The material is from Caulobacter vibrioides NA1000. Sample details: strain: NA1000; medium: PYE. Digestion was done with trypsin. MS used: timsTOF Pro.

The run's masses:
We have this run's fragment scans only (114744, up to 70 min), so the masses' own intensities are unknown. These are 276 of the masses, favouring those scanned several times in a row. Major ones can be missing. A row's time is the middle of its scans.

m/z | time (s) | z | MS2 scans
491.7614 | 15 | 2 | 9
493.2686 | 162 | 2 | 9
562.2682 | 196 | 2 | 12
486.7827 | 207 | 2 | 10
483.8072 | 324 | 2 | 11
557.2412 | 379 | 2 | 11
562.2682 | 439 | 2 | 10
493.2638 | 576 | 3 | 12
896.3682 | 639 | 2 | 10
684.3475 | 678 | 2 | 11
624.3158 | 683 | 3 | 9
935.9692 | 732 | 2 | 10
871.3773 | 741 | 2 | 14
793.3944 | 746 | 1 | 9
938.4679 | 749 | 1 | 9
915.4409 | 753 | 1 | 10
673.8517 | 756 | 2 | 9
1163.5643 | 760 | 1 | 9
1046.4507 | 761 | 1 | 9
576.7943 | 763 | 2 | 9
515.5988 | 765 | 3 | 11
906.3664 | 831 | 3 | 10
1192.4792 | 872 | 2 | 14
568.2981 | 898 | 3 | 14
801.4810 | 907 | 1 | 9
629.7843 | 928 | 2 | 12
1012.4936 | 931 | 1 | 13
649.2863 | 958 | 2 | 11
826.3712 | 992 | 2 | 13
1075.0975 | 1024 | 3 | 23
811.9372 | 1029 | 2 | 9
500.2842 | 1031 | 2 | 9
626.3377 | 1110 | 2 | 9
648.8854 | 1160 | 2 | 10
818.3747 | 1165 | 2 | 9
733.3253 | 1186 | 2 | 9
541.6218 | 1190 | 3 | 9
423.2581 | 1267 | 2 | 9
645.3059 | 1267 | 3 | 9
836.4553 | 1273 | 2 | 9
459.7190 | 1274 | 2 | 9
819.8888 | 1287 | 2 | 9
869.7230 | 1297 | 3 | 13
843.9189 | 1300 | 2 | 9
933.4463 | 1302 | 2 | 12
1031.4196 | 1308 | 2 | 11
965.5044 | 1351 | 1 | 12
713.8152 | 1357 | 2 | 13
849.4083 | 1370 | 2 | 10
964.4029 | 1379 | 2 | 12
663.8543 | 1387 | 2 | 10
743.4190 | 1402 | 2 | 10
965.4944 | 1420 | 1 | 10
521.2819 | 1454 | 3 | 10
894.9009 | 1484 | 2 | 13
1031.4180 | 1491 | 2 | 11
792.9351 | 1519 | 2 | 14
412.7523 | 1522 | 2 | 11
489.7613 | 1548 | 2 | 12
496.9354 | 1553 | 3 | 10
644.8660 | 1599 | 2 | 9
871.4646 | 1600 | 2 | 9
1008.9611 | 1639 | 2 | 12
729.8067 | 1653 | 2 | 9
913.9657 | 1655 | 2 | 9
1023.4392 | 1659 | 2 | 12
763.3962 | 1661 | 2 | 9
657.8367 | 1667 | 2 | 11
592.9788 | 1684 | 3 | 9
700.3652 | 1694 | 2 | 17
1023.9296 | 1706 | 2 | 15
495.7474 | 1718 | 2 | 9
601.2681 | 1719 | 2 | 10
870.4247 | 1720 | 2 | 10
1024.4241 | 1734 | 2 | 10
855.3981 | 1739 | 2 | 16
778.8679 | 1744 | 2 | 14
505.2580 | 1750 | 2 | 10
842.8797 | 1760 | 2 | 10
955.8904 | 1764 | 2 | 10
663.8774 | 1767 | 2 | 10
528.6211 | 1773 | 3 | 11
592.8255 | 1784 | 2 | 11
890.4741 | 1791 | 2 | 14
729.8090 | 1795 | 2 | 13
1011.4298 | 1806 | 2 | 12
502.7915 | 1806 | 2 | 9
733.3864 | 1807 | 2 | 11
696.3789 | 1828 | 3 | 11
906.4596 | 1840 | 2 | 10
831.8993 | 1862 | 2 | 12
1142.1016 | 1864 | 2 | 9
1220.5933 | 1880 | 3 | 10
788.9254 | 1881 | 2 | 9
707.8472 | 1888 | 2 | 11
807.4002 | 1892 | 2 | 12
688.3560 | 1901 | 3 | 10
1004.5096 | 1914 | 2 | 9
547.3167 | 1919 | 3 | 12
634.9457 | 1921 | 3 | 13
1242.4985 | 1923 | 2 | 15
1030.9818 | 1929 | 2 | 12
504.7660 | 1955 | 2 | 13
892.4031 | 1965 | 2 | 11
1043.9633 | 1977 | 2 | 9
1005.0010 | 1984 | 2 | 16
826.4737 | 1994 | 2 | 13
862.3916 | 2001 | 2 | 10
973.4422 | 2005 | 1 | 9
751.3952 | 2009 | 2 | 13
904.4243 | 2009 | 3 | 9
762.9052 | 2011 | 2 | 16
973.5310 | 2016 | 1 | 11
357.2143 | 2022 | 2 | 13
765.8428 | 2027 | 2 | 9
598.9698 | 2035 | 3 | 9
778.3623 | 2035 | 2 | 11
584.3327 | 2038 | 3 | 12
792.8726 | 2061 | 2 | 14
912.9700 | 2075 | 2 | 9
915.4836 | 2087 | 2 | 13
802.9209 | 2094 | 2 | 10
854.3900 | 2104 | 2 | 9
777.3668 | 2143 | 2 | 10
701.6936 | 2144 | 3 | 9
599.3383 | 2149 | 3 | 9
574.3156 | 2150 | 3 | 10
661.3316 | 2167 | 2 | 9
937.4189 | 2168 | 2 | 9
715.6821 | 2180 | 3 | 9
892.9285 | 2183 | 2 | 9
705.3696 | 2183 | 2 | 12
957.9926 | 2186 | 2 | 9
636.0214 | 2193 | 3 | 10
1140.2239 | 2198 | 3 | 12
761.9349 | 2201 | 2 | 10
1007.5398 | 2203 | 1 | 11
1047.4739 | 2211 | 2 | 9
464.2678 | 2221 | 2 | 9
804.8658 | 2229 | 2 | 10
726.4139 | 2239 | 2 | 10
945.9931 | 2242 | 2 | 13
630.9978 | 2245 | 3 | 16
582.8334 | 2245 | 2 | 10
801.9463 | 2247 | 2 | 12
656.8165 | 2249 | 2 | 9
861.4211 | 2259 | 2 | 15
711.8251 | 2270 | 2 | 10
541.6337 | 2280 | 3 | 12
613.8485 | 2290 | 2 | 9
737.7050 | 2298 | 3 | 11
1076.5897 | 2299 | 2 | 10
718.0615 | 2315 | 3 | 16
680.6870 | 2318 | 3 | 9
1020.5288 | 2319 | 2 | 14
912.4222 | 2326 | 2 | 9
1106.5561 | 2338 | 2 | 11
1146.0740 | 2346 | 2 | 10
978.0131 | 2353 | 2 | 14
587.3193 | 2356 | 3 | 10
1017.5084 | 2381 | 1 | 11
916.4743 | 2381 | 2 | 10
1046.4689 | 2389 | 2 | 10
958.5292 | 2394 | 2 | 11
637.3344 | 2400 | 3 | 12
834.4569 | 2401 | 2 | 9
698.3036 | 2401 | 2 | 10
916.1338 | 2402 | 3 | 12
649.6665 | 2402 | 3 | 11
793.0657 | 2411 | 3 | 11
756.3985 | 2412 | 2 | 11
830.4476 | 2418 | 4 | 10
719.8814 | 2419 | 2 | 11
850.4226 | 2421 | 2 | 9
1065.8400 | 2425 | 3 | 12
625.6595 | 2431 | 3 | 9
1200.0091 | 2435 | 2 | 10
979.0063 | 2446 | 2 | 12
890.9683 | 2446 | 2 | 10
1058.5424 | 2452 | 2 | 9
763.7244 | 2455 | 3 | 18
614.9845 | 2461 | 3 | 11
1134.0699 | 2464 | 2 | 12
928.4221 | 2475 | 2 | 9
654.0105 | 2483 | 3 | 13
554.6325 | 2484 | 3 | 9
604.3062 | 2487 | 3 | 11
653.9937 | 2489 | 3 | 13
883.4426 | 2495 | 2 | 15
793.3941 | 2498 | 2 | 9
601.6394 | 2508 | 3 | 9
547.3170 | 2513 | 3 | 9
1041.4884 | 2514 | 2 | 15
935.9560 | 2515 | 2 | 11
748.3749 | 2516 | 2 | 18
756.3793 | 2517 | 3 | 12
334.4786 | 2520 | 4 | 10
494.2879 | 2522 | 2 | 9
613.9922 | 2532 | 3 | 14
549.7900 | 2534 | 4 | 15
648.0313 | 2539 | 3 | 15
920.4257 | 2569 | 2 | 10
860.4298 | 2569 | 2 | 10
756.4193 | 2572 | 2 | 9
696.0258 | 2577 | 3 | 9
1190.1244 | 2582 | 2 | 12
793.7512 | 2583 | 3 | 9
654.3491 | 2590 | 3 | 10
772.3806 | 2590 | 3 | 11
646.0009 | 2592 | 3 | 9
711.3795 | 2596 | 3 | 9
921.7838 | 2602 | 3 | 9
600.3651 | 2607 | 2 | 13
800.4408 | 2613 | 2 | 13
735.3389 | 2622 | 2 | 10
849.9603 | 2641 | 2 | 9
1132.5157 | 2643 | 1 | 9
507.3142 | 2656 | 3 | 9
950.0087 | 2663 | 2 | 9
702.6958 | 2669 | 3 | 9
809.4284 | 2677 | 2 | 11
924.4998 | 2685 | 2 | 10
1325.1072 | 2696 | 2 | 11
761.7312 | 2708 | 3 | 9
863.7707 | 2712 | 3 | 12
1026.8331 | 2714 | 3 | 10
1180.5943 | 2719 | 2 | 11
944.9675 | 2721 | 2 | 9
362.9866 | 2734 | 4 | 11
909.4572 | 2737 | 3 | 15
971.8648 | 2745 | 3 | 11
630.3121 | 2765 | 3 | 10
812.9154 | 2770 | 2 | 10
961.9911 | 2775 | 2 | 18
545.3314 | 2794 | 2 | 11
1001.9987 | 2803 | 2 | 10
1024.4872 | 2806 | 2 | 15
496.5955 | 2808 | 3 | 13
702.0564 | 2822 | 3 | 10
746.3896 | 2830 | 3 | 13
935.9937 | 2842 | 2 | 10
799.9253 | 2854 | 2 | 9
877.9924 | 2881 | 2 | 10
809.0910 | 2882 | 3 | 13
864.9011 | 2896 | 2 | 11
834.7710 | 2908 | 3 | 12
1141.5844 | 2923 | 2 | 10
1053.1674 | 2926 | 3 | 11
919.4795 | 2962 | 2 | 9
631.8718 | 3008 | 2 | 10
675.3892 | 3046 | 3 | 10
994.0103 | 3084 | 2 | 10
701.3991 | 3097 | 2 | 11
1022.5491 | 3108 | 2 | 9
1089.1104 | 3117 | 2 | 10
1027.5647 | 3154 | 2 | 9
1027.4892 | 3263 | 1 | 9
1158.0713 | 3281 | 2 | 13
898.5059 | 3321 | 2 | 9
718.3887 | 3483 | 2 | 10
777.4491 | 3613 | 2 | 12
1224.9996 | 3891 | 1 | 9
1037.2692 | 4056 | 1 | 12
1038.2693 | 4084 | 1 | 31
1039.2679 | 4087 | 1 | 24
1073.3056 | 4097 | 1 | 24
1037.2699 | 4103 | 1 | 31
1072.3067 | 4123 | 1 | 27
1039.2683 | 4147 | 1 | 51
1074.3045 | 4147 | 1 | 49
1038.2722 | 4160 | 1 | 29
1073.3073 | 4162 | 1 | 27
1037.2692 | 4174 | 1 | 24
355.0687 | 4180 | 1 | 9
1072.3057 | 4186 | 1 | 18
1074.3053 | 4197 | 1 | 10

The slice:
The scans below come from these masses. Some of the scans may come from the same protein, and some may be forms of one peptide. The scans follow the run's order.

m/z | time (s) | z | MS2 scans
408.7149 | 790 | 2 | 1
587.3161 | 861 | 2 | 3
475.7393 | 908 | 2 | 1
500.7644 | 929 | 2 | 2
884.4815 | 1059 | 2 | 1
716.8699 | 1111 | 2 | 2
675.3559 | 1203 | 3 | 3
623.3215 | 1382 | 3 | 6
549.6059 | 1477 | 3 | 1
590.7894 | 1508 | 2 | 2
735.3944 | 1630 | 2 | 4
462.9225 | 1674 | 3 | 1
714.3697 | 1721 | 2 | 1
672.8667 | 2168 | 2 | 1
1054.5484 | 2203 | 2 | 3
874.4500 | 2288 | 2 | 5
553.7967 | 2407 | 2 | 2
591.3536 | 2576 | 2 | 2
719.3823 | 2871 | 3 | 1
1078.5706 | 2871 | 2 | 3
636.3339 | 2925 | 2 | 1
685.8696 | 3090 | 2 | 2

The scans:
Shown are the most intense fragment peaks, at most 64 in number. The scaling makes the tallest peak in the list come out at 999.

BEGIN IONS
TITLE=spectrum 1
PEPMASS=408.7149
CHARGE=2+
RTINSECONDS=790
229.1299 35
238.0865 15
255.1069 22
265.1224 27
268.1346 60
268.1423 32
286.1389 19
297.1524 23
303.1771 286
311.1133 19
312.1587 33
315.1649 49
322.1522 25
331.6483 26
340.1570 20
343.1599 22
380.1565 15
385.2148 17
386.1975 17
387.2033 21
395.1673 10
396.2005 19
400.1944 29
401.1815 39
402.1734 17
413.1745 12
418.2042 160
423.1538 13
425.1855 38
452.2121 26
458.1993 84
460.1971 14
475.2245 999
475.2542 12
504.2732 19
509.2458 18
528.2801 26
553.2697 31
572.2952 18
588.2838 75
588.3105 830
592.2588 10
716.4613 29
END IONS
Peptide matches:
1. EVLGDGAR (high)
Protein: Mitochondrial-type Fe-S cluster assembly protein NFU (CCNA_00060, A0A0H3C5V1)
Annotated peaks: 475.2245 is y5, 588.3105 is y6, 303.1771 is y3, 418.2042 is y4, 458.1993 is y5-17, 401.1815 is y4-17, 229.1299 is y2-17, 553.2697 is b6-18, 400.1944 is prec-17(2+), 343.1599 is internal-LGDG, 286.1389 is internal-LGD

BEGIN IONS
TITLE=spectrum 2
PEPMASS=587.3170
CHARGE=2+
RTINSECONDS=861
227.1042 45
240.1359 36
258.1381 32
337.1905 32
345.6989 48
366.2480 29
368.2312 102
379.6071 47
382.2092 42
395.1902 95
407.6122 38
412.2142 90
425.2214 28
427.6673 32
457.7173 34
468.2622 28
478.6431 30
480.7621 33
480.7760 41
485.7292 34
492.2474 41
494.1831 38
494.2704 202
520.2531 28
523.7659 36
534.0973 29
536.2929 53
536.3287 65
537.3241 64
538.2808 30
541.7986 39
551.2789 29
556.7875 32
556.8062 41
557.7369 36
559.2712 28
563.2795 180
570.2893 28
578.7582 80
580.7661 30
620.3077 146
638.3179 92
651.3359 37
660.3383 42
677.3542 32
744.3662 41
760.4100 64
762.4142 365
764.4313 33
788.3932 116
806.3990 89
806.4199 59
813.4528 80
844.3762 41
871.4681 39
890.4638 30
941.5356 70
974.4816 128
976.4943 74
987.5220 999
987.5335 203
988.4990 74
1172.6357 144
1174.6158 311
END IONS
Peptide matches:
1. AKPAPAPEPQPA (fairly high)
Protein: Major facilitator superfamily transporter (CCNA_01340, A0A0H3C939)
Annotated peaks: 987.5220 is b10, 762.4142 is b8, 494.2704 is b10(2+), 563.2795 is internal-PAPAPE, 620.3077 is y6-18, 974.4816 is y10, 788.3932 is y8-18, 368.2312 is b4, 395.1902 is y4-17, 638.3179 is y6, 412.2142 is y4, 806.3990 is y8, 536.3287 is b6, 227.1042 is internal-PE, 492.2474 is internal-PAPEP, 240.1359 is internal-APA

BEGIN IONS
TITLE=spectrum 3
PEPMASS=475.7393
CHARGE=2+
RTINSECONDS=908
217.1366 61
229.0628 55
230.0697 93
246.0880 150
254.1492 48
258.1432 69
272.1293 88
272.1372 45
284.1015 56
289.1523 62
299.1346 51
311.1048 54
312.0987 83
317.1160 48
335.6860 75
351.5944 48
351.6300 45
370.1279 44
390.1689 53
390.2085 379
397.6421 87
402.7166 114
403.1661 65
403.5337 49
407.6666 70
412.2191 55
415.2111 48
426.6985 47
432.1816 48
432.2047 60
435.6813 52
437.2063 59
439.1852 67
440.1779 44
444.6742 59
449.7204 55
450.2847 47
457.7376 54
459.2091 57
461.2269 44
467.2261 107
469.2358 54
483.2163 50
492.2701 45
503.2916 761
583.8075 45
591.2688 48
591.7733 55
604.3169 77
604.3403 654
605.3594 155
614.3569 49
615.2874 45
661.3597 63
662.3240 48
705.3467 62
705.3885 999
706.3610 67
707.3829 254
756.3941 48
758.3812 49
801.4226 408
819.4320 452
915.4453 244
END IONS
Peptide matches:
1. MNTTITGGR (high)
Protein: Major facilitator superfamily transporter (CCNA_01340, A0A0H3C939)
Annotated peaks: 705.3885 is y7, 503.2916 is y5, 604.3403 is y6, 819.4320 is y8, 801.4226 is y8-18, 390.2085 is y4, 246.0880 is b2, 467.2261 is prec-17(2+), 229.0628 is b2-17, 662.3240 is b6, 272.1372 is y3-17

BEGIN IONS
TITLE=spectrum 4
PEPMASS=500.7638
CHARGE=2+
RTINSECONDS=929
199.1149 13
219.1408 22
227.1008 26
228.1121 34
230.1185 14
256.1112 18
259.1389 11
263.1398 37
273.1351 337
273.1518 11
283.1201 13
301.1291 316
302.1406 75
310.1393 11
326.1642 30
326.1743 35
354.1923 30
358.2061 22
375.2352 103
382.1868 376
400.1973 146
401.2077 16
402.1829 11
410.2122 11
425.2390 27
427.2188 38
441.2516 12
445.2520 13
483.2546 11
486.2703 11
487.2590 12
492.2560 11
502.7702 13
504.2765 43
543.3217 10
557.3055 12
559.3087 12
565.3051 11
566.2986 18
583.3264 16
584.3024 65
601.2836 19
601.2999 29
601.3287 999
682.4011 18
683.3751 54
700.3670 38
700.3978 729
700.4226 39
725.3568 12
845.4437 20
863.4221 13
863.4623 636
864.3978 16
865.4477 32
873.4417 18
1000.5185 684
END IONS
Peptide matches:
1. HYVPEVTR (high)
Protein: Mitochondrial-type Fe-S cluster assembly protein NFU (CCNA_00060, A0A0H3C5V1)
Annotated peaks: 601.3287 is y5, 700.3978 is y6, 1000.5185 is prec, 863.4623 is y7, 382.1868 is b3-18, 273.1351 is a2, 301.1291 is b2, 400.1973 is b3, 375.2352 is y3, 584.3024 is y5-17, 683.3751 is y6-17, 504.2765 is y4, 427.2188 is internal-PEVT, 263.1398 is internal-YV, 425.2390 is internal-VPEV, 227.1008 is internal-PE, 358.2061 is y3-17, 845.4437 is y7-18, 283.1201 is b2-18, 725.3568 is b6, 259.1389 is y2-17, 486.2703 is y4-18

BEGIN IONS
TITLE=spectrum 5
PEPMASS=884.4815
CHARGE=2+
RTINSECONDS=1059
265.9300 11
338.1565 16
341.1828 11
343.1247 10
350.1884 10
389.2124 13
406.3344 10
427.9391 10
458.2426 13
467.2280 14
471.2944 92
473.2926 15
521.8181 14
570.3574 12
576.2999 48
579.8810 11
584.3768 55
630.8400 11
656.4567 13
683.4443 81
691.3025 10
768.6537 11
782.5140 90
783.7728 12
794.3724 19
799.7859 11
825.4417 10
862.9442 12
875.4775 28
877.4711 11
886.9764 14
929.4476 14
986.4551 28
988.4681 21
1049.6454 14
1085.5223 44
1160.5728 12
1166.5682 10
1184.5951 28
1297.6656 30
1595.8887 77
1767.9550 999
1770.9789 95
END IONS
Peptide matches:
1. ATK(cam)IIVVGHTDTSGSPK (very low)
Protein: Outer membrane protein (CCNA_03609, A0A0H3CCM9), if the peptide is right
Annotated peaks: 1767.9550 is prec, 471.2944 is b4, 782.5140 is b7, 683.4443 is b6, 1595.8887 is y15, 584.3768 is b5, 576.2999 is y6, 1085.5223 is y11, 1297.6656 is y13, 875.4775 is prec-18(2+), 986.4551 is y10, 1184.5951 is y12, 929.4476 is y9, 341.1828 is b3-17, 1166.5682 is y12-18

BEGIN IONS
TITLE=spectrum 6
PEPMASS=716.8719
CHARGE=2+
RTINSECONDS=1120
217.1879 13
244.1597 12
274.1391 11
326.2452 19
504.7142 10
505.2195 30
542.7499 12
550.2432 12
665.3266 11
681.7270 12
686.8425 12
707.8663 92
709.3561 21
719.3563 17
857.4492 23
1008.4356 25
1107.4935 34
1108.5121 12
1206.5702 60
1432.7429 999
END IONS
Peptide matches:
1. IIVVGHTDTSGSPK plus a sodium ion in place of a proton (+21.982 Da), site not determined (low)
Protein: Outer membrane protein (CCNA_03609, A0A0H3CCM9), if the peptide is right
Annotated peaks: 1432.7429 is prec, 707.8663 is prec-18(2+), 1206.5702 is y12, 1107.4935 is y11, 1008.4356 is y10, 857.4492 is b8, 326.2452 is b3, 504.7142 is y10(2+)

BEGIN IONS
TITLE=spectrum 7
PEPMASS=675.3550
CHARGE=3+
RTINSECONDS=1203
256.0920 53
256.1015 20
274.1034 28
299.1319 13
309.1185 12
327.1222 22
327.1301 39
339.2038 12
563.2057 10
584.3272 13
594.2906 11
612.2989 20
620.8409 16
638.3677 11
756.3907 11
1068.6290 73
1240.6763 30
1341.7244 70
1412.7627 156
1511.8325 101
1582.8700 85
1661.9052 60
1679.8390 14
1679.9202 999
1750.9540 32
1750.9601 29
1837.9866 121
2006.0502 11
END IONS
Peptide matches:
1. GESAPAVATGDGVKEPLNRR (fairly high)
Protein: Outer membrane protein (CCNA_03609, A0A0H3CCM9)
Annotated peaks: 1679.9202 is y16, 1412.7627 is y13, 1837.9866 is y18, 1511.8325 is y14, 1582.8700 is y15, 1068.6290 is y9, 1341.7244 is y12, 1661.9052 is y16-18, 256.0920 is b3-18, 327.1301 is b4-18, 1750.9540 is y17, 1240.6763 is y11, 274.1034 is b3, 612.2989 is b7, 620.8409 is y11(2+), 584.3272 is y17(3+), 339.2038 is internal-APAV, 594.2906 is b7-18, 638.3677 is y5-17

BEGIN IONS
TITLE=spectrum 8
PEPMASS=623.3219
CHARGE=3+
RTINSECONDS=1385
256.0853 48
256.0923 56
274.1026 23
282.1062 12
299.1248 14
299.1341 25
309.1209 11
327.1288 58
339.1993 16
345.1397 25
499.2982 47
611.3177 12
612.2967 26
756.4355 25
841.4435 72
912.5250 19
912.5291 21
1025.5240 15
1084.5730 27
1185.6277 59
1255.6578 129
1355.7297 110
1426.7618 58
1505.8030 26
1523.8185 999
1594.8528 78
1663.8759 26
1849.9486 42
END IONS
Relative to scan 7, the neutral mass is about 156.10 Da lighter. Shared peaks include that scan's b3 and b7. Moved by the same mass: that scan's y9 to 912.5250 (y8 here), y11 to 1084.5730 (y10 here), y12 to 1185.6277 (y11 here), y14 to 1355.7297 (y13 here), y15 to 1426.7618 (y14 here).
Peptide matches:
1. GESAPAVATGDGVKEPLNR (high)
Protein: Outer membrane protein (CCNA_03609, A0A0H3CCM9)
Annotated peaks: 1523.8185 is y15, 1355.7297 is y13, 1594.8528 is y16, 841.4435 is y17(2+), 1185.6277 is y11, 327.1288 is b4-18, 1426.7618 is y14, 256.0923 is b3-18, 499.2982 is y4, 1084.5730 is y10, 612.2967 is b7, 1505.8030 is y15-18, 1663.8759 is y17-18, 345.1397 is b4, 756.4355 is y6, 274.1026 is b3, 912.5250 is y8, 339.1993 is internal-APAV, 611.3177 is y5-17

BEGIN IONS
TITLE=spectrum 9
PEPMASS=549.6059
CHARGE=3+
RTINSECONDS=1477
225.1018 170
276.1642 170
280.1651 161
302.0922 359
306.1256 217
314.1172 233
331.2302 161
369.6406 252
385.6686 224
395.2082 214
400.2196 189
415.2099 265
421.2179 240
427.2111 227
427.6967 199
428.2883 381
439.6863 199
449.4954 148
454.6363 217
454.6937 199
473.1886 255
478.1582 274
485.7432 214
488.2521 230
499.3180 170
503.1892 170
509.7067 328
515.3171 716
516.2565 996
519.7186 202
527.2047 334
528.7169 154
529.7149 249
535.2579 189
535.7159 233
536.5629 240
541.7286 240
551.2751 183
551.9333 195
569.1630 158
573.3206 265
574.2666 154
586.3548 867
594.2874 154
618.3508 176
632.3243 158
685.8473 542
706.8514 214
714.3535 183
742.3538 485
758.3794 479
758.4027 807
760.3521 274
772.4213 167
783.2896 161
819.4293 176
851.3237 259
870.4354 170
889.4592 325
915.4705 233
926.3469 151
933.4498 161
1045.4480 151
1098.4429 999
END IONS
Peptide matches:
1. EFRTPEEGDASPLAK (high)
Protein: Mitochondrial-type Fe-S cluster assembly protein NFU (CCNA_00060, A0A0H3C5V1)
Annotated peaks: 516.2565 is b4-18, 586.3548 is y6, 758.4027 is y8, 515.3171 is y5, 685.8473 is y13(2+), 742.3538 is b6-18, 428.2883 is y4, 415.2099 is b3-18, 331.2302 is y3

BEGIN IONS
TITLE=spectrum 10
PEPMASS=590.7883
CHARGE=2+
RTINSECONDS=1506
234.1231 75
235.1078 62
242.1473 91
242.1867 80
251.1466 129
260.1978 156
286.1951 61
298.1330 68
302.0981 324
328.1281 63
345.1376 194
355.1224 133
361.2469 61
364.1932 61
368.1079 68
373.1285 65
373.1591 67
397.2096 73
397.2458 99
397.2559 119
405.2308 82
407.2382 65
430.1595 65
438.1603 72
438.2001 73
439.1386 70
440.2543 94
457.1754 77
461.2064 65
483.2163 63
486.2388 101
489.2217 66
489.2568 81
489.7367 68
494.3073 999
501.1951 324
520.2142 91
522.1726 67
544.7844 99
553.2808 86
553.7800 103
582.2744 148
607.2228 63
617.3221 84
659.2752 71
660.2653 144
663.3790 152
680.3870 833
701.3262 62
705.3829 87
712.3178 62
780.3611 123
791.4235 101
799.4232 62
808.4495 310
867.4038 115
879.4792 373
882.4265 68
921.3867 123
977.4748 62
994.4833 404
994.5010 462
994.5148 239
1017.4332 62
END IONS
Peptide matches:
1. GEDAQWPHLK (high)
Protein: Mitochondrial-type Fe-S cluster assembly protein NFU (CCNA_00060, A0A0H3C5V1)
Annotated peaks: 494.3073 is y4, 680.3870 is y5, 879.4792 is y7, 302.0981 is b3, 501.1951 is b5, 808.4495 is y6, 994.5148 is y8, 345.1376 is a4, 260.1978 is y2, 582.2744 is prec-17(2+), 355.1224 is b4-18, 921.3867 is b8, 397.2559 is y3, 553.7800 is y9-18(2+) isotope, 791.4235 is y6-17, 553.2808 is y9-18(2+), 242.1867 is y2-18, 373.1285 is b4, 977.4748 is y8-17, 1017.4332 is b9-17

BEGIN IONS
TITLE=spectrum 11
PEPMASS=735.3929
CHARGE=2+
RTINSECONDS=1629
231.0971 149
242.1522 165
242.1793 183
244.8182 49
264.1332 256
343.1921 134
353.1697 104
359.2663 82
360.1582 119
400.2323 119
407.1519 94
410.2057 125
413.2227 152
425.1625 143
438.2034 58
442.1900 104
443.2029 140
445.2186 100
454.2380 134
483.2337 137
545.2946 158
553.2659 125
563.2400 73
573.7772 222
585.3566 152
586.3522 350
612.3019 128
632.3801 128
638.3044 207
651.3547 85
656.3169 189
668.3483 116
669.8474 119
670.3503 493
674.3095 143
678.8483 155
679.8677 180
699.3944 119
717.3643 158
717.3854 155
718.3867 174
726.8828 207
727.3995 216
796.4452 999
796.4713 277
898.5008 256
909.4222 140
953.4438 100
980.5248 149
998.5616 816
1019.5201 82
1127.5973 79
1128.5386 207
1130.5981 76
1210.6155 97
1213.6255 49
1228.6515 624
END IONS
Peptide matches:
1. IQTETTPNPEVLK (high)
Protein: Mitochondrial-type Fe-S cluster assembly protein NFU (CCNA_00060, A0A0H3C5V1)
Annotated peaks: 796.4452 is y7, 998.5616 is y9, 1228.6515 is y11, 670.3503 is y12-17(2+), 726.8828 is prec-17(2+), 656.3169 is b6-18, 242.1522 is b2, 678.8483 is y12(2+), 585.3566 is y5, 231.0971 is internal-TE, 980.5248 is y9-18, 343.1921 is b3, 454.2380 is b4-18, 410.2057 is internal-TPNP, 669.8474 is y12-18(2+), 699.3944 is y6, 1210.6155 is b11, 359.2663 is y3, 1127.5973 is y10

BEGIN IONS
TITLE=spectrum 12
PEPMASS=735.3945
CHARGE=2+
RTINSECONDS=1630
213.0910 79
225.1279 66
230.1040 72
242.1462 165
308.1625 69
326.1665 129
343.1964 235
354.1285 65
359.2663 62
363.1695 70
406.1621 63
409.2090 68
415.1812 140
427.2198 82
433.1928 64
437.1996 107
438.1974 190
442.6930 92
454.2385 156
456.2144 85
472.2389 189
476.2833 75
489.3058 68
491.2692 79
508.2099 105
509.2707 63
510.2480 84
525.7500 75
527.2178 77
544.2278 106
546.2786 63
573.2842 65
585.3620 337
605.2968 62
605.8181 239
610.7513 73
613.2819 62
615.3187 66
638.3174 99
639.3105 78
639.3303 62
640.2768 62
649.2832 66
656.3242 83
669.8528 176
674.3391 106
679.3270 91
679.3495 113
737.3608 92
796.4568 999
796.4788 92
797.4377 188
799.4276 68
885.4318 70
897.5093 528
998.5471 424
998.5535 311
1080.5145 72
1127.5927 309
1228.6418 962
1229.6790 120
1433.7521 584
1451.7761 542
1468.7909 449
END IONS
The same precursor as scan 11 and at about the same time. Shared peaks include that scan's b2, b3, y3, y5, y7, y9, y10 and y11.
Peptide matches:
1. IQTETTPNPEVLK (high)
Protein: Mitochondrial-type Fe-S cluster assembly protein NFU (CCNA_00060, A0A0H3C5V1)
Annotated peaks: 796.4568 is y7, 1228.6418 is y11, 897.5093 is y8, 585.3620 is y5, 998.5535 is y9, 1127.5927 is y10, 605.8181 is y11-18(2+), 343.1964 is b3, 438.1974 is internal-PNPE, 472.2389 is b4, 669.8528 is y12-18(2+), 242.1462 is b2, 326.1665 is b3-17, 674.3391 is b6, 656.3242 is b6-18, 491.2692 is y9-17(2+), 885.4318 is b8, 573.2842 is b5, 433.1928 is internal-TETT, 359.2663 is y3

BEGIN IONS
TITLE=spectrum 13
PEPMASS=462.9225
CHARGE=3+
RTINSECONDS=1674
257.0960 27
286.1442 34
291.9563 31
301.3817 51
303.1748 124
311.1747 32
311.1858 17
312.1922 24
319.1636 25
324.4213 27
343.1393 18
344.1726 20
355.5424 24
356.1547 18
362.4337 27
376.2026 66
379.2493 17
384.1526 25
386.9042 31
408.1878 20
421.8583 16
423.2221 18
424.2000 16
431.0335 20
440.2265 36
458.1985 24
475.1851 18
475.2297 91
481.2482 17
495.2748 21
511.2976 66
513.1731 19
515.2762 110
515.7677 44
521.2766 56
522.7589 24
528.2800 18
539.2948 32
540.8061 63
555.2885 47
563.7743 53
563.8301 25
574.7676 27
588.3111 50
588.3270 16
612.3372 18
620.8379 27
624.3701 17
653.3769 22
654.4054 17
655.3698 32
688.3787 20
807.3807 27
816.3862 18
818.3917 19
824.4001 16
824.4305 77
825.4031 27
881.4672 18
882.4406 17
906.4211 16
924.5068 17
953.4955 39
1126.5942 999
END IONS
Compared with scan 1, the neutral mass is about 570.33 Da heavier. Recurring here: that scan's y3, y5 and y6.
Peptide matches:
1. FLPGREVLGDGAR (fairly high)
Protein: Mitochondrial-type Fe-S cluster assembly protein NFU (CCNA_00060, A0A0H3C5V1)
Annotated peaks: 1126.5942 is y11, 303.1748 is y3, 515.2762 is y10(2+), 475.2297 is y5, 376.2026 is y11(3+), 588.3111 is y6, 555.2885 is y11-17(2+), 440.2265 is internal-PGRE, 286.1442 is y6-17(2+), 539.2948 is internal-PGREV, 458.1985 is y5-17, 311.1858 is internal-PGR

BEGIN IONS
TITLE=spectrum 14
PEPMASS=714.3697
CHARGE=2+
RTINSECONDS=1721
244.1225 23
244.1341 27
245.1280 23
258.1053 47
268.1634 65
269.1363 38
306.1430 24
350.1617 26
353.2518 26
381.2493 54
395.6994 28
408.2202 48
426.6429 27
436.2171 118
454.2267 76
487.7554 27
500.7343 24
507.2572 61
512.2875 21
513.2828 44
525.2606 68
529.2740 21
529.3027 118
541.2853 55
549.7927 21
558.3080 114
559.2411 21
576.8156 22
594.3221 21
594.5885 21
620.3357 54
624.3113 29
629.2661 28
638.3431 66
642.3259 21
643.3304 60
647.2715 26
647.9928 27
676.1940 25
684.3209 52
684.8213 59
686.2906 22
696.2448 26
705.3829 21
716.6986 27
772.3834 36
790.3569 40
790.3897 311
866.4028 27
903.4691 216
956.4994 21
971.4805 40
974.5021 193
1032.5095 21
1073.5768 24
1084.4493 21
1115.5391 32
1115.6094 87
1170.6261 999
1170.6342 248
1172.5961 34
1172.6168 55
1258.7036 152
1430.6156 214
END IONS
Peptide matches:
1. Q(deam)QPVALC(cam)TPGVTR (fairly high)
2. QQ(deam)PVALC(cam)TPGVTR (very low)
Positional isomers that this scan does not fully resolve.
Protein: Outer membrane protein (CCNA_03609, A0A0H3CCM9)
Annotated peaks under the best match: 1170.6261 is y11, 790.3897 is y7, 903.4691 is y8, 974.5021 is y9, 529.3027 is y5, 436.2171 is b4-18, 454.2267 is b4, 525.2606 is b5, 638.3431 is b6, 268.1634 is internal-PVA, 507.2572 is b5-18, 381.2493 is internal-PVAL, 620.3357 is b6-18, 258.1053 is b2, 772.3834 is y7-18, 395.6994 is y7(2+), 487.7554 is y9(2+), 1073.5768 is y10, 576.8156 is y11-18(2+), 512.2875 is y5-17, 642.3259 is internal-PVALC(cam)T, 956.4994 is y9-18

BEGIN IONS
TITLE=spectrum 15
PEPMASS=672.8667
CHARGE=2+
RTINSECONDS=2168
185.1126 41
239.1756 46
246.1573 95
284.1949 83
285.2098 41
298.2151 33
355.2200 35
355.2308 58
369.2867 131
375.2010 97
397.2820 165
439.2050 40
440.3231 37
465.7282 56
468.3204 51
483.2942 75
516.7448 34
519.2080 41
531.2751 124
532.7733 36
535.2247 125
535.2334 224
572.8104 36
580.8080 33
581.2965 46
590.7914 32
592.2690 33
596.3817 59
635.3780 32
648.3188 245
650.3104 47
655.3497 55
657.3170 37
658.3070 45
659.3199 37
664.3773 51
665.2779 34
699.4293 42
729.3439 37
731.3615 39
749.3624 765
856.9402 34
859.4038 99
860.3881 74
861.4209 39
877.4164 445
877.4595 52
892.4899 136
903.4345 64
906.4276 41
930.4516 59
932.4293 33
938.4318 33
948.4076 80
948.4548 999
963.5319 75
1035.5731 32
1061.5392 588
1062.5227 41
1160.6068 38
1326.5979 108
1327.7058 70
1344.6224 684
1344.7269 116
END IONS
Peptide matches:
1. LAVIAQTLC(cam)EAR (high)
Protein: Ribosomal RNA small subunit methyltransferase A (rsmA, Q9A7N5)
Annotated peaks: 948.4548 is y8, 749.3624 is y6, 1061.5392 is y9, 877.4164 is y7, 648.3188 is y5, 535.2334 is y4, 397.2820 is b4, 369.2867 is a4, 531.2751 is y9(2+), 1344.7269 is prec, 859.4038 is y7-18, 375.2010 is y3, 246.1573 is y2, 284.1949 is b3, 860.3881 is y7-17, 930.4516 is y8-18, 596.3817 is b6, 465.7282 is y8-18(2+), 468.3204 is b5, 439.2050 is y7(2+), 731.3615 is y6-18, 1160.6068 is y10, 440.3231 is a5, 580.8080 is y10(2+)

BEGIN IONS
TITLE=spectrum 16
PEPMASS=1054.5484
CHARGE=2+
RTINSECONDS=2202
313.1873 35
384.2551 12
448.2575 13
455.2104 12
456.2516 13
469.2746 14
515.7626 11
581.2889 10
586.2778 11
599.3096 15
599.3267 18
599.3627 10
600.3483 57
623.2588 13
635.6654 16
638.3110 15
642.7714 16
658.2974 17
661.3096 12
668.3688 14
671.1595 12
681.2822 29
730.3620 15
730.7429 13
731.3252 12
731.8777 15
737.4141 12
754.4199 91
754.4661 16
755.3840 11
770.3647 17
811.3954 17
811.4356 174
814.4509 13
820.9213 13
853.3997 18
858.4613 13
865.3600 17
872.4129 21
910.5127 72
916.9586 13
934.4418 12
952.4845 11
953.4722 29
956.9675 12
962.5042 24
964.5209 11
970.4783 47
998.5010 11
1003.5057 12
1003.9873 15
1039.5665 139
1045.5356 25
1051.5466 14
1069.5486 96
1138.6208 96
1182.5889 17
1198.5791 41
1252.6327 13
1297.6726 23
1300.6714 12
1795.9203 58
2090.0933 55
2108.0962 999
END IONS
Peptide matches:
1. LAQVGEGDTVVEVGPGPGGLTR (fairly high)
Protein: Ribosomal RNA small subunit methyltransferase A (rsmA, Q9A7N5)
Annotated peaks: 2108.0962 is prec, 811.4356 is y9, 1039.5665 is y11, 1138.6208 is y12, 1069.5486 is b11, 754.4199 is y8, 910.5127 is y10, 1795.9203 is y19, 600.3483 is y6, 970.4783 is b10, 1198.5791 is b12, 313.1873 is b3, 953.4722 is b10-17, 1045.5356 is prec-18(2+), 962.5042 is y20(2+), 1297.6726 is b13, 853.3997 is b9-18, 770.3647 is b8, 638.3110 is b7-17, 1051.5466 is b11-18, 469.2746 is b5, 952.4845 is b10-18, 581.2889 is b6-17

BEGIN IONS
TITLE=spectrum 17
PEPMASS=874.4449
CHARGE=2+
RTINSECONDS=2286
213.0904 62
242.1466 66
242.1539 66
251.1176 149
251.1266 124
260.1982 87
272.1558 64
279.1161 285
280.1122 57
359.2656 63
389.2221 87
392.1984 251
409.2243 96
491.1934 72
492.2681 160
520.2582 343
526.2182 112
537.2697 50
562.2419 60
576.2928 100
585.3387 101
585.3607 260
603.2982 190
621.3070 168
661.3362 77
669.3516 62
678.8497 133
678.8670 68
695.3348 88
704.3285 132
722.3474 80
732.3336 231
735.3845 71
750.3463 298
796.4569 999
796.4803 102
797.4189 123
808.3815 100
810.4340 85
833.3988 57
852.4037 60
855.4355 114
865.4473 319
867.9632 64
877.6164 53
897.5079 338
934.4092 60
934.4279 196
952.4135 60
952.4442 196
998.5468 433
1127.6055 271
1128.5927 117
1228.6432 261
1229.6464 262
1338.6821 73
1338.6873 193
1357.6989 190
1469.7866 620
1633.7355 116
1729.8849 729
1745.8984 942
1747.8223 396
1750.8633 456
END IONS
Relative to scan 12, this peptide measures about 278.10 Da heavier. Shared peaks include scan 12's y3, y5, y7, y8, y9 and y11. Shifted by that mass: scan 12's b2 to 520.2582 (b4 here), b3 to 621.3070 (b5 here), b4 to 750.3463 (b6 here), b6 to 952.4442 (b8 here).
Peptide matches:
1. MFIQTETTPNPEVLK (high)
Protein: Mitochondrial-type Fe-S cluster assembly protein NFU (CCNA_00060, A0A0H3C5V1)
Annotated peaks: 796.4569 is y7, 1469.7866 is y13, 998.5468 is y9, 520.2582 is b4, 897.5079 is y8, 865.4473 is prec-18(2+), 750.3463 is b6, 279.1161 is b2, 1229.6464 is y11 isotope, 1228.6432 is y11, 585.3607 is y5, 392.1984 is b3, 732.3336 is b6-18, 934.4279 is b8-18, 952.4442 is b8, 1338.6873 is y12-18, 603.2982 is b5-18, 621.3070 is b5, 678.8497 is y12(2+), 260.1982 is y2, 359.2656 is y3, 537.2697 is internal-PNPEV

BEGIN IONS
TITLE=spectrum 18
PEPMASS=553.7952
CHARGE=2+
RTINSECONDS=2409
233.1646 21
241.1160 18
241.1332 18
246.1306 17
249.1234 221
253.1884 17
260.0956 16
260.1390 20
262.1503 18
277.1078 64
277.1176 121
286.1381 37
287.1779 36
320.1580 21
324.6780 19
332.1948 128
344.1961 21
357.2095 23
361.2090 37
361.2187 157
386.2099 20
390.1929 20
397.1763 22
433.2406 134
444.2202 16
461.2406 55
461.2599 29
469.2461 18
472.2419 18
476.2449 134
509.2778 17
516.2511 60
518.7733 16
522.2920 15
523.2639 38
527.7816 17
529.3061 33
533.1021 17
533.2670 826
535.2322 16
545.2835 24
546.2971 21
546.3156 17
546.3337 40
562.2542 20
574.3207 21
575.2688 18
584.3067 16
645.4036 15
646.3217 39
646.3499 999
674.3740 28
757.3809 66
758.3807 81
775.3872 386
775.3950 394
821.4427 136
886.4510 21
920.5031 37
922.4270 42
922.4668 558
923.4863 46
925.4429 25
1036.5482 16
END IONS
Peptide matches:
1. ALFELGDVSR (high)
Protein: Mitochondrial-type Fe-S cluster assembly protein NFU (CCNA_00060, A0A0H3C5V1)
Annotated peaks: 646.3499 is y6, 533.2670 is y5, 922.4668 is y8, 775.3950 is y7, 249.1234 is internal-FE-28, 361.2187 is y3, 476.2449 is y4, 433.2406 is a4, 332.1948 is b3, 277.1176 is internal-FE, 757.3809 is y7-18, 461.2406 is b4, 286.1381 is internal-LGD, 545.2835 is prec-17(2+), 344.1961 is y3-17, 574.3207 is b5, 262.1503 is y2

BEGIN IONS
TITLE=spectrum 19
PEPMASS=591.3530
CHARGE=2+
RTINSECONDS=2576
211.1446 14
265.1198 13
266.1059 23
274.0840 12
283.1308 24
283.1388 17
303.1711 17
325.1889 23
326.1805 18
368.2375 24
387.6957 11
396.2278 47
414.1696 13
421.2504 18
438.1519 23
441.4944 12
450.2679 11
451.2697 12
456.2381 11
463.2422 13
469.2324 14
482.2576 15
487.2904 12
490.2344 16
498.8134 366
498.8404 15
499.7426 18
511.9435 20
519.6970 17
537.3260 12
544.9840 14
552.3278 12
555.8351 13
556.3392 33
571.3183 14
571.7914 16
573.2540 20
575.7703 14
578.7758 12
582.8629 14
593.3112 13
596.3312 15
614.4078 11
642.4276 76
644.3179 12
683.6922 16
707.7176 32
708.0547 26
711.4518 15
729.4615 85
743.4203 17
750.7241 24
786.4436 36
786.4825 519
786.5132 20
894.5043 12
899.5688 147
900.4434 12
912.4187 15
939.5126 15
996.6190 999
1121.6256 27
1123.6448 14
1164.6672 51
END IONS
Peptide matches:
1. ANPIGSLQLLR (high)
Protein: Major facilitator superfamily transporter (CCNA_01340, A0A0H3C939)
Annotated peaks: 996.6190 is y9, 786.4825 is y7, 498.8134 is y9(2+), 899.5688 is y8, 729.4615 is y6, 642.4276 is y5, 396.2278 is b4, 325.1889 is internal-NPI, 283.1388 is b3, 711.4518 is y6-18, 211.1446 is internal-PI, 555.8351 is y10(2+), 894.5043 is b9

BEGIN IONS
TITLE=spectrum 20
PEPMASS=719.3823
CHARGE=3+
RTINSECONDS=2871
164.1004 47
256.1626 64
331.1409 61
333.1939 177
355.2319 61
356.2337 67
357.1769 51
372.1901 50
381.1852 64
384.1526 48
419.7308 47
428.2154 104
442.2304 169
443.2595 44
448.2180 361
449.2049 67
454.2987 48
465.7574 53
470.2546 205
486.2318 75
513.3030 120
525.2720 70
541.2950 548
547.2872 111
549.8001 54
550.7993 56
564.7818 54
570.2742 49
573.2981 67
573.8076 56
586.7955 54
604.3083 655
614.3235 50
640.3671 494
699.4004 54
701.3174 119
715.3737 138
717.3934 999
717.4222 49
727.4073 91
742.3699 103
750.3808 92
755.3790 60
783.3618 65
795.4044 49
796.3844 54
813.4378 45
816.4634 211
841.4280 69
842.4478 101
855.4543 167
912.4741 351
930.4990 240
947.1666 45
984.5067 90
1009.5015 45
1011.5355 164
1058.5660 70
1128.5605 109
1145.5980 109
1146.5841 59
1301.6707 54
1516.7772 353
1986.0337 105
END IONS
Peptide matches:
1. AVADALVSQGVSQNVLGVDWK (high)
Protein: Outer membrane protein (CCNA_03609, A0A0H3CCM9)
Annotated peaks: 717.3934 is y6, 604.3083 is y5, 541.2950 is b6, 640.3671 is b7, 448.2180 is y3, 1516.7772 is y14, 912.4741 is b10, 930.4990 is y8, 816.4634 is y7, 333.1939 is y2, 855.4543 is b9, 1011.5355 is b11, 715.3737 is y13(2+), 513.3030 is a6, 547.2872 is y4, 1128.5605 is y10-17, 1145.5980 is y10, 1986.0337 is y19, 428.2154 is b5, 750.3808 is y14-17(2+), 727.4073 is b8, 984.5067 is y19-18(2+), 1058.5660 is y9, 573.2981 is y10(2+), 699.4004 is a8, 564.7818 is y10-17(2+), 1301.6707 is y12, 465.7574 is y8(2+), 357.1769 is b4, 372.1901 is internal-VSQG, 614.3235 is y11-17(2+)

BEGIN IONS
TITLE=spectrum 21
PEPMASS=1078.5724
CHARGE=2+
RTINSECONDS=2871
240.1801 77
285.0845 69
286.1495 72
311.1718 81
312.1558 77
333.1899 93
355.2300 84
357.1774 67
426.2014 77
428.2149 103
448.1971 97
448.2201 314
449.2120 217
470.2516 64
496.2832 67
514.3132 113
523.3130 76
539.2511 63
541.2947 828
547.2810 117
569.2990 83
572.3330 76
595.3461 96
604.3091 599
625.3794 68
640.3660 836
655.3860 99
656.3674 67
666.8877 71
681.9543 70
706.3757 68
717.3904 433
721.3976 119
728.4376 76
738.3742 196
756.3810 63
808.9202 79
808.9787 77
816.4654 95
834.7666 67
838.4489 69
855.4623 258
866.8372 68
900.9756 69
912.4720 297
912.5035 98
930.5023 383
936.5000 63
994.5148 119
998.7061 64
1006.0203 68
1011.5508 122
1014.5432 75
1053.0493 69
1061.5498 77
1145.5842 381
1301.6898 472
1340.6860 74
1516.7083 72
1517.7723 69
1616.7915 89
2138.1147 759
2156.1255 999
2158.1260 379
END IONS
The same neutral mass as scan 20, in a different charge state and at about the same time. The peaks in common include scan 20's y3, y4, y5, y6, y7, y8, y10 and y12.
Peptide matches:
1. AVADALVSQGVSQNVLGVDWK (high)
Protein: Outer membrane protein (CCNA_03609, A0A0H3CCM9)
Annotated peaks: 2156.1255 is prec, 640.3660 is b7, 541.2947 is b6, 604.3091 is y5, 1301.6898 is y12, 717.3904 is y6, 930.5023 is y8, 1145.5842 is y10, 448.2201 is y3, 912.4720 is b10, 855.4623 is b9, 1011.5508 is b11, 994.5148 is b11-17, 547.2810 is y4, 428.2149 is b5, 912.5035 is y8-18, 816.4654 is y7, 333.1899 is y2, 1340.6860 is b14, 706.3757 is y13-18(2+), 357.1774 is b4

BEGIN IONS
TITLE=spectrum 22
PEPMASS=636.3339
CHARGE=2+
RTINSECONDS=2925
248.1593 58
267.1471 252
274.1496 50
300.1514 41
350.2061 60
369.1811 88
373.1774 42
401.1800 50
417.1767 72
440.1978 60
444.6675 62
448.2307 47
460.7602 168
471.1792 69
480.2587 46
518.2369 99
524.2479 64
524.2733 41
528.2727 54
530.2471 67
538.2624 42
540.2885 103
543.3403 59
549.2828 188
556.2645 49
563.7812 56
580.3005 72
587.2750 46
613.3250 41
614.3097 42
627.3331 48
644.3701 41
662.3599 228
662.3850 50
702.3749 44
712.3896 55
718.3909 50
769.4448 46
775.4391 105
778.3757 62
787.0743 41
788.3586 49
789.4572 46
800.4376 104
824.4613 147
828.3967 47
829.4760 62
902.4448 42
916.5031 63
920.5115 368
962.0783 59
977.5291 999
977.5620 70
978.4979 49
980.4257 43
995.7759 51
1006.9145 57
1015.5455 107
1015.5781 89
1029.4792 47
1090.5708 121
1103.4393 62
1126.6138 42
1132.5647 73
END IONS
Peptide matches:
1. FFGPDFLTVTK (low)
Protein: Mitochondrial-type Fe-S cluster assembly protein NFU (CCNA_00060, A0A0H3C5V1), if the peptide is right
Annotated peaks: 977.5291 is y9, 920.5115 is y8, 267.1471 is a2, 460.7602 is y8(2+), 417.1767 is internal-FGPD, 543.3403 is y5-18, 248.1593 is y2, 627.3331 is prec-18(2+), 480.2587 is y9-18(2+)

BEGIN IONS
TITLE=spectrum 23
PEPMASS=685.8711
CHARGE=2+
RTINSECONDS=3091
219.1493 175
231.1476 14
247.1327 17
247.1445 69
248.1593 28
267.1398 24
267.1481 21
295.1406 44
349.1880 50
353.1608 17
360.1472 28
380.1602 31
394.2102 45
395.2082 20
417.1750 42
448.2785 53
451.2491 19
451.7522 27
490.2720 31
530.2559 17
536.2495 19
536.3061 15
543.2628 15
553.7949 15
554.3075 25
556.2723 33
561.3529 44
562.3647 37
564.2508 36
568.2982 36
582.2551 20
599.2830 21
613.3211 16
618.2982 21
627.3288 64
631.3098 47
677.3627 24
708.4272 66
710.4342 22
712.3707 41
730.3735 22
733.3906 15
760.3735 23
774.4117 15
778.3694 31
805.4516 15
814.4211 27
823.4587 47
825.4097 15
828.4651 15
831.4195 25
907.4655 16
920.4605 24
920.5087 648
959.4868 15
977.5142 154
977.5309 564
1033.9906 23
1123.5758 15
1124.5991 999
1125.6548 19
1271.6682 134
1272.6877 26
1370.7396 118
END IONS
Peptide matches:
1. VFFGPDFLTVTK (high)
Protein: Mitochondrial-type Fe-S cluster assembly protein NFU (CCNA_00060, A0A0H3C5V1)
Annotated peaks: 1124.5991 is y10, 920.5087 is y8, 977.5309 is y9, 219.1493 is a2, 1271.6682 is y11, 1370.7396 is prec, 247.1445 is b2, 708.4272 is y6, 627.3288 is y11-18(2+), 448.2785 is y4, 823.4587 is y7, 394.2102 is b3, 561.3529 is y5, 417.1750 is internal-FGPD, 248.1593 is y2, 451.7522 is y8-18(2+), 677.3627 is prec-17(2+), 805.4516 is y7-18, 553.7949 is y10-18(2+), 1123.5758 is b10

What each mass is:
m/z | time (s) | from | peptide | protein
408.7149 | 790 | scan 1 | EVLGDGAR | Mitochondrial-type Fe-S cluster assembly protein NFU (A0A0H3C5V1)
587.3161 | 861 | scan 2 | AKPAPAPEPQPA | Major facilitator superfamily transporter (A0A0H3C939)
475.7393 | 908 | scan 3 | MNTTITGGR | Major facilitator superfamily transporter (A0A0H3C939)
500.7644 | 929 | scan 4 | HYVPEVTR | Mitochondrial-type Fe-S cluster assembly protein NFU (A0A0H3C5V1)
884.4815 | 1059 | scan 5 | ATK(cam)IIVVGHTDTSGSPK (only a guess) | Outer membrane protein (A0A0H3CCM9), if the peptide is right
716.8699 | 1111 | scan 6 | IIVVGHTDTSGSPK + a sodium ion in place of a proton (+21.982 Da) (site open) (only a guess) | Outer membrane protein (A0A0H3CCM9), if the peptide is right
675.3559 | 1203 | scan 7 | GESAPAVATGDGVKEPLNRR | Outer membrane protein (A0A0H3CCM9)
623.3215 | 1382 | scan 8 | GESAPAVATGDGVKEPLNR | Outer membrane protein (A0A0H3CCM9)
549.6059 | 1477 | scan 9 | EFRTPEEGDASPLAK | Mitochondrial-type Fe-S cluster assembly protein NFU (A0A0H3C5V1)
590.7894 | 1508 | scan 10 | GEDAQWPHLK | Mitochondrial-type Fe-S cluster assembly protein NFU (A0A0H3C5V1)
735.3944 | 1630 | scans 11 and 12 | IQTETTPNPEVLK | Mitochondrial-type Fe-S cluster assembly protein NFU (A0A0H3C5V1)
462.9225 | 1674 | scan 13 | FLPGREVLGDGAR | Mitochondrial-type Fe-S cluster assembly protein NFU (A0A0H3C5V1)
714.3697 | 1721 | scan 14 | Q(deam)QPVALC(cam)TPGVTR (site uncertain) | Outer membrane protein (A0A0H3CCM9)
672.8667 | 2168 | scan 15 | LAVIAQTLC(cam)EAR | rsmA
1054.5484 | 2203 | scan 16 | LAQVGEGDTVVEVGPGPGGLTR | rsmA
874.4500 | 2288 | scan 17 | MFIQTETTPNPEVLK | Mitochondrial-type Fe-S cluster assembly protein NFU (A0A0H3C5V1)
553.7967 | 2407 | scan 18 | ALFELGDVSR | Mitochondrial-type Fe-S cluster assembly protein NFU (A0A0H3C5V1)
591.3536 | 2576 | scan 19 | ANPIGSLQLLR | Major facilitator superfamily transporter (A0A0H3C939)
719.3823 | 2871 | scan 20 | AVADALVSQGVSQNVLGVDWK | Outer membrane protein (A0A0H3CCM9)
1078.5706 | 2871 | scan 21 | AVADALVSQGVSQNVLGVDWK | Outer membrane protein (A0A0H3CCM9)
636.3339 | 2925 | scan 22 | FFGPDFLTVTK (only a guess) | Mitochondrial-type Fe-S cluster assembly protein NFU (A0A0H3C5V1), if the peptide is right
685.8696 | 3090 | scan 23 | VFFGPDFLTVTK | Mitochondrial-type Fe-S cluster assembly protein NFU (A0A0H3C5V1)

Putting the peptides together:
- Scans 1, 4, 9, 10, 11, 12, 13, 17, 18 and 23: 9 peptides of Mitochondrial-type Fe-S cluster assembly protein NFU (CCNA_00060, A0A0H3C5V1). These scans cover residues 1-75 and 178-185 of its 190 residues. Scan 22 may belong here too.
- Scans 2, 3 and 19: 3 peptides of Major facilitator superfamily transporter (CCNA_01340, A0A0H3C939). These scans cover residues 1-9, 208-218 and 405-416 of its 416 residues.
- Scans 7, 8, 14, 20 and 21: 4 peptides of Outer membrane protein (CCNA_03609, A0A0H3CCM9). These scans cover residues 102-114 and 354-394 of its 401 residues. Scans 5 and 6 may belong here too.
- Scans 15 and 16: 2 peptides of Ribosomal RNA small subunit methyltransferase A (rsmA, Q9A7N5). These scans cover residues 23-44 and 149-160 of its 258 residues.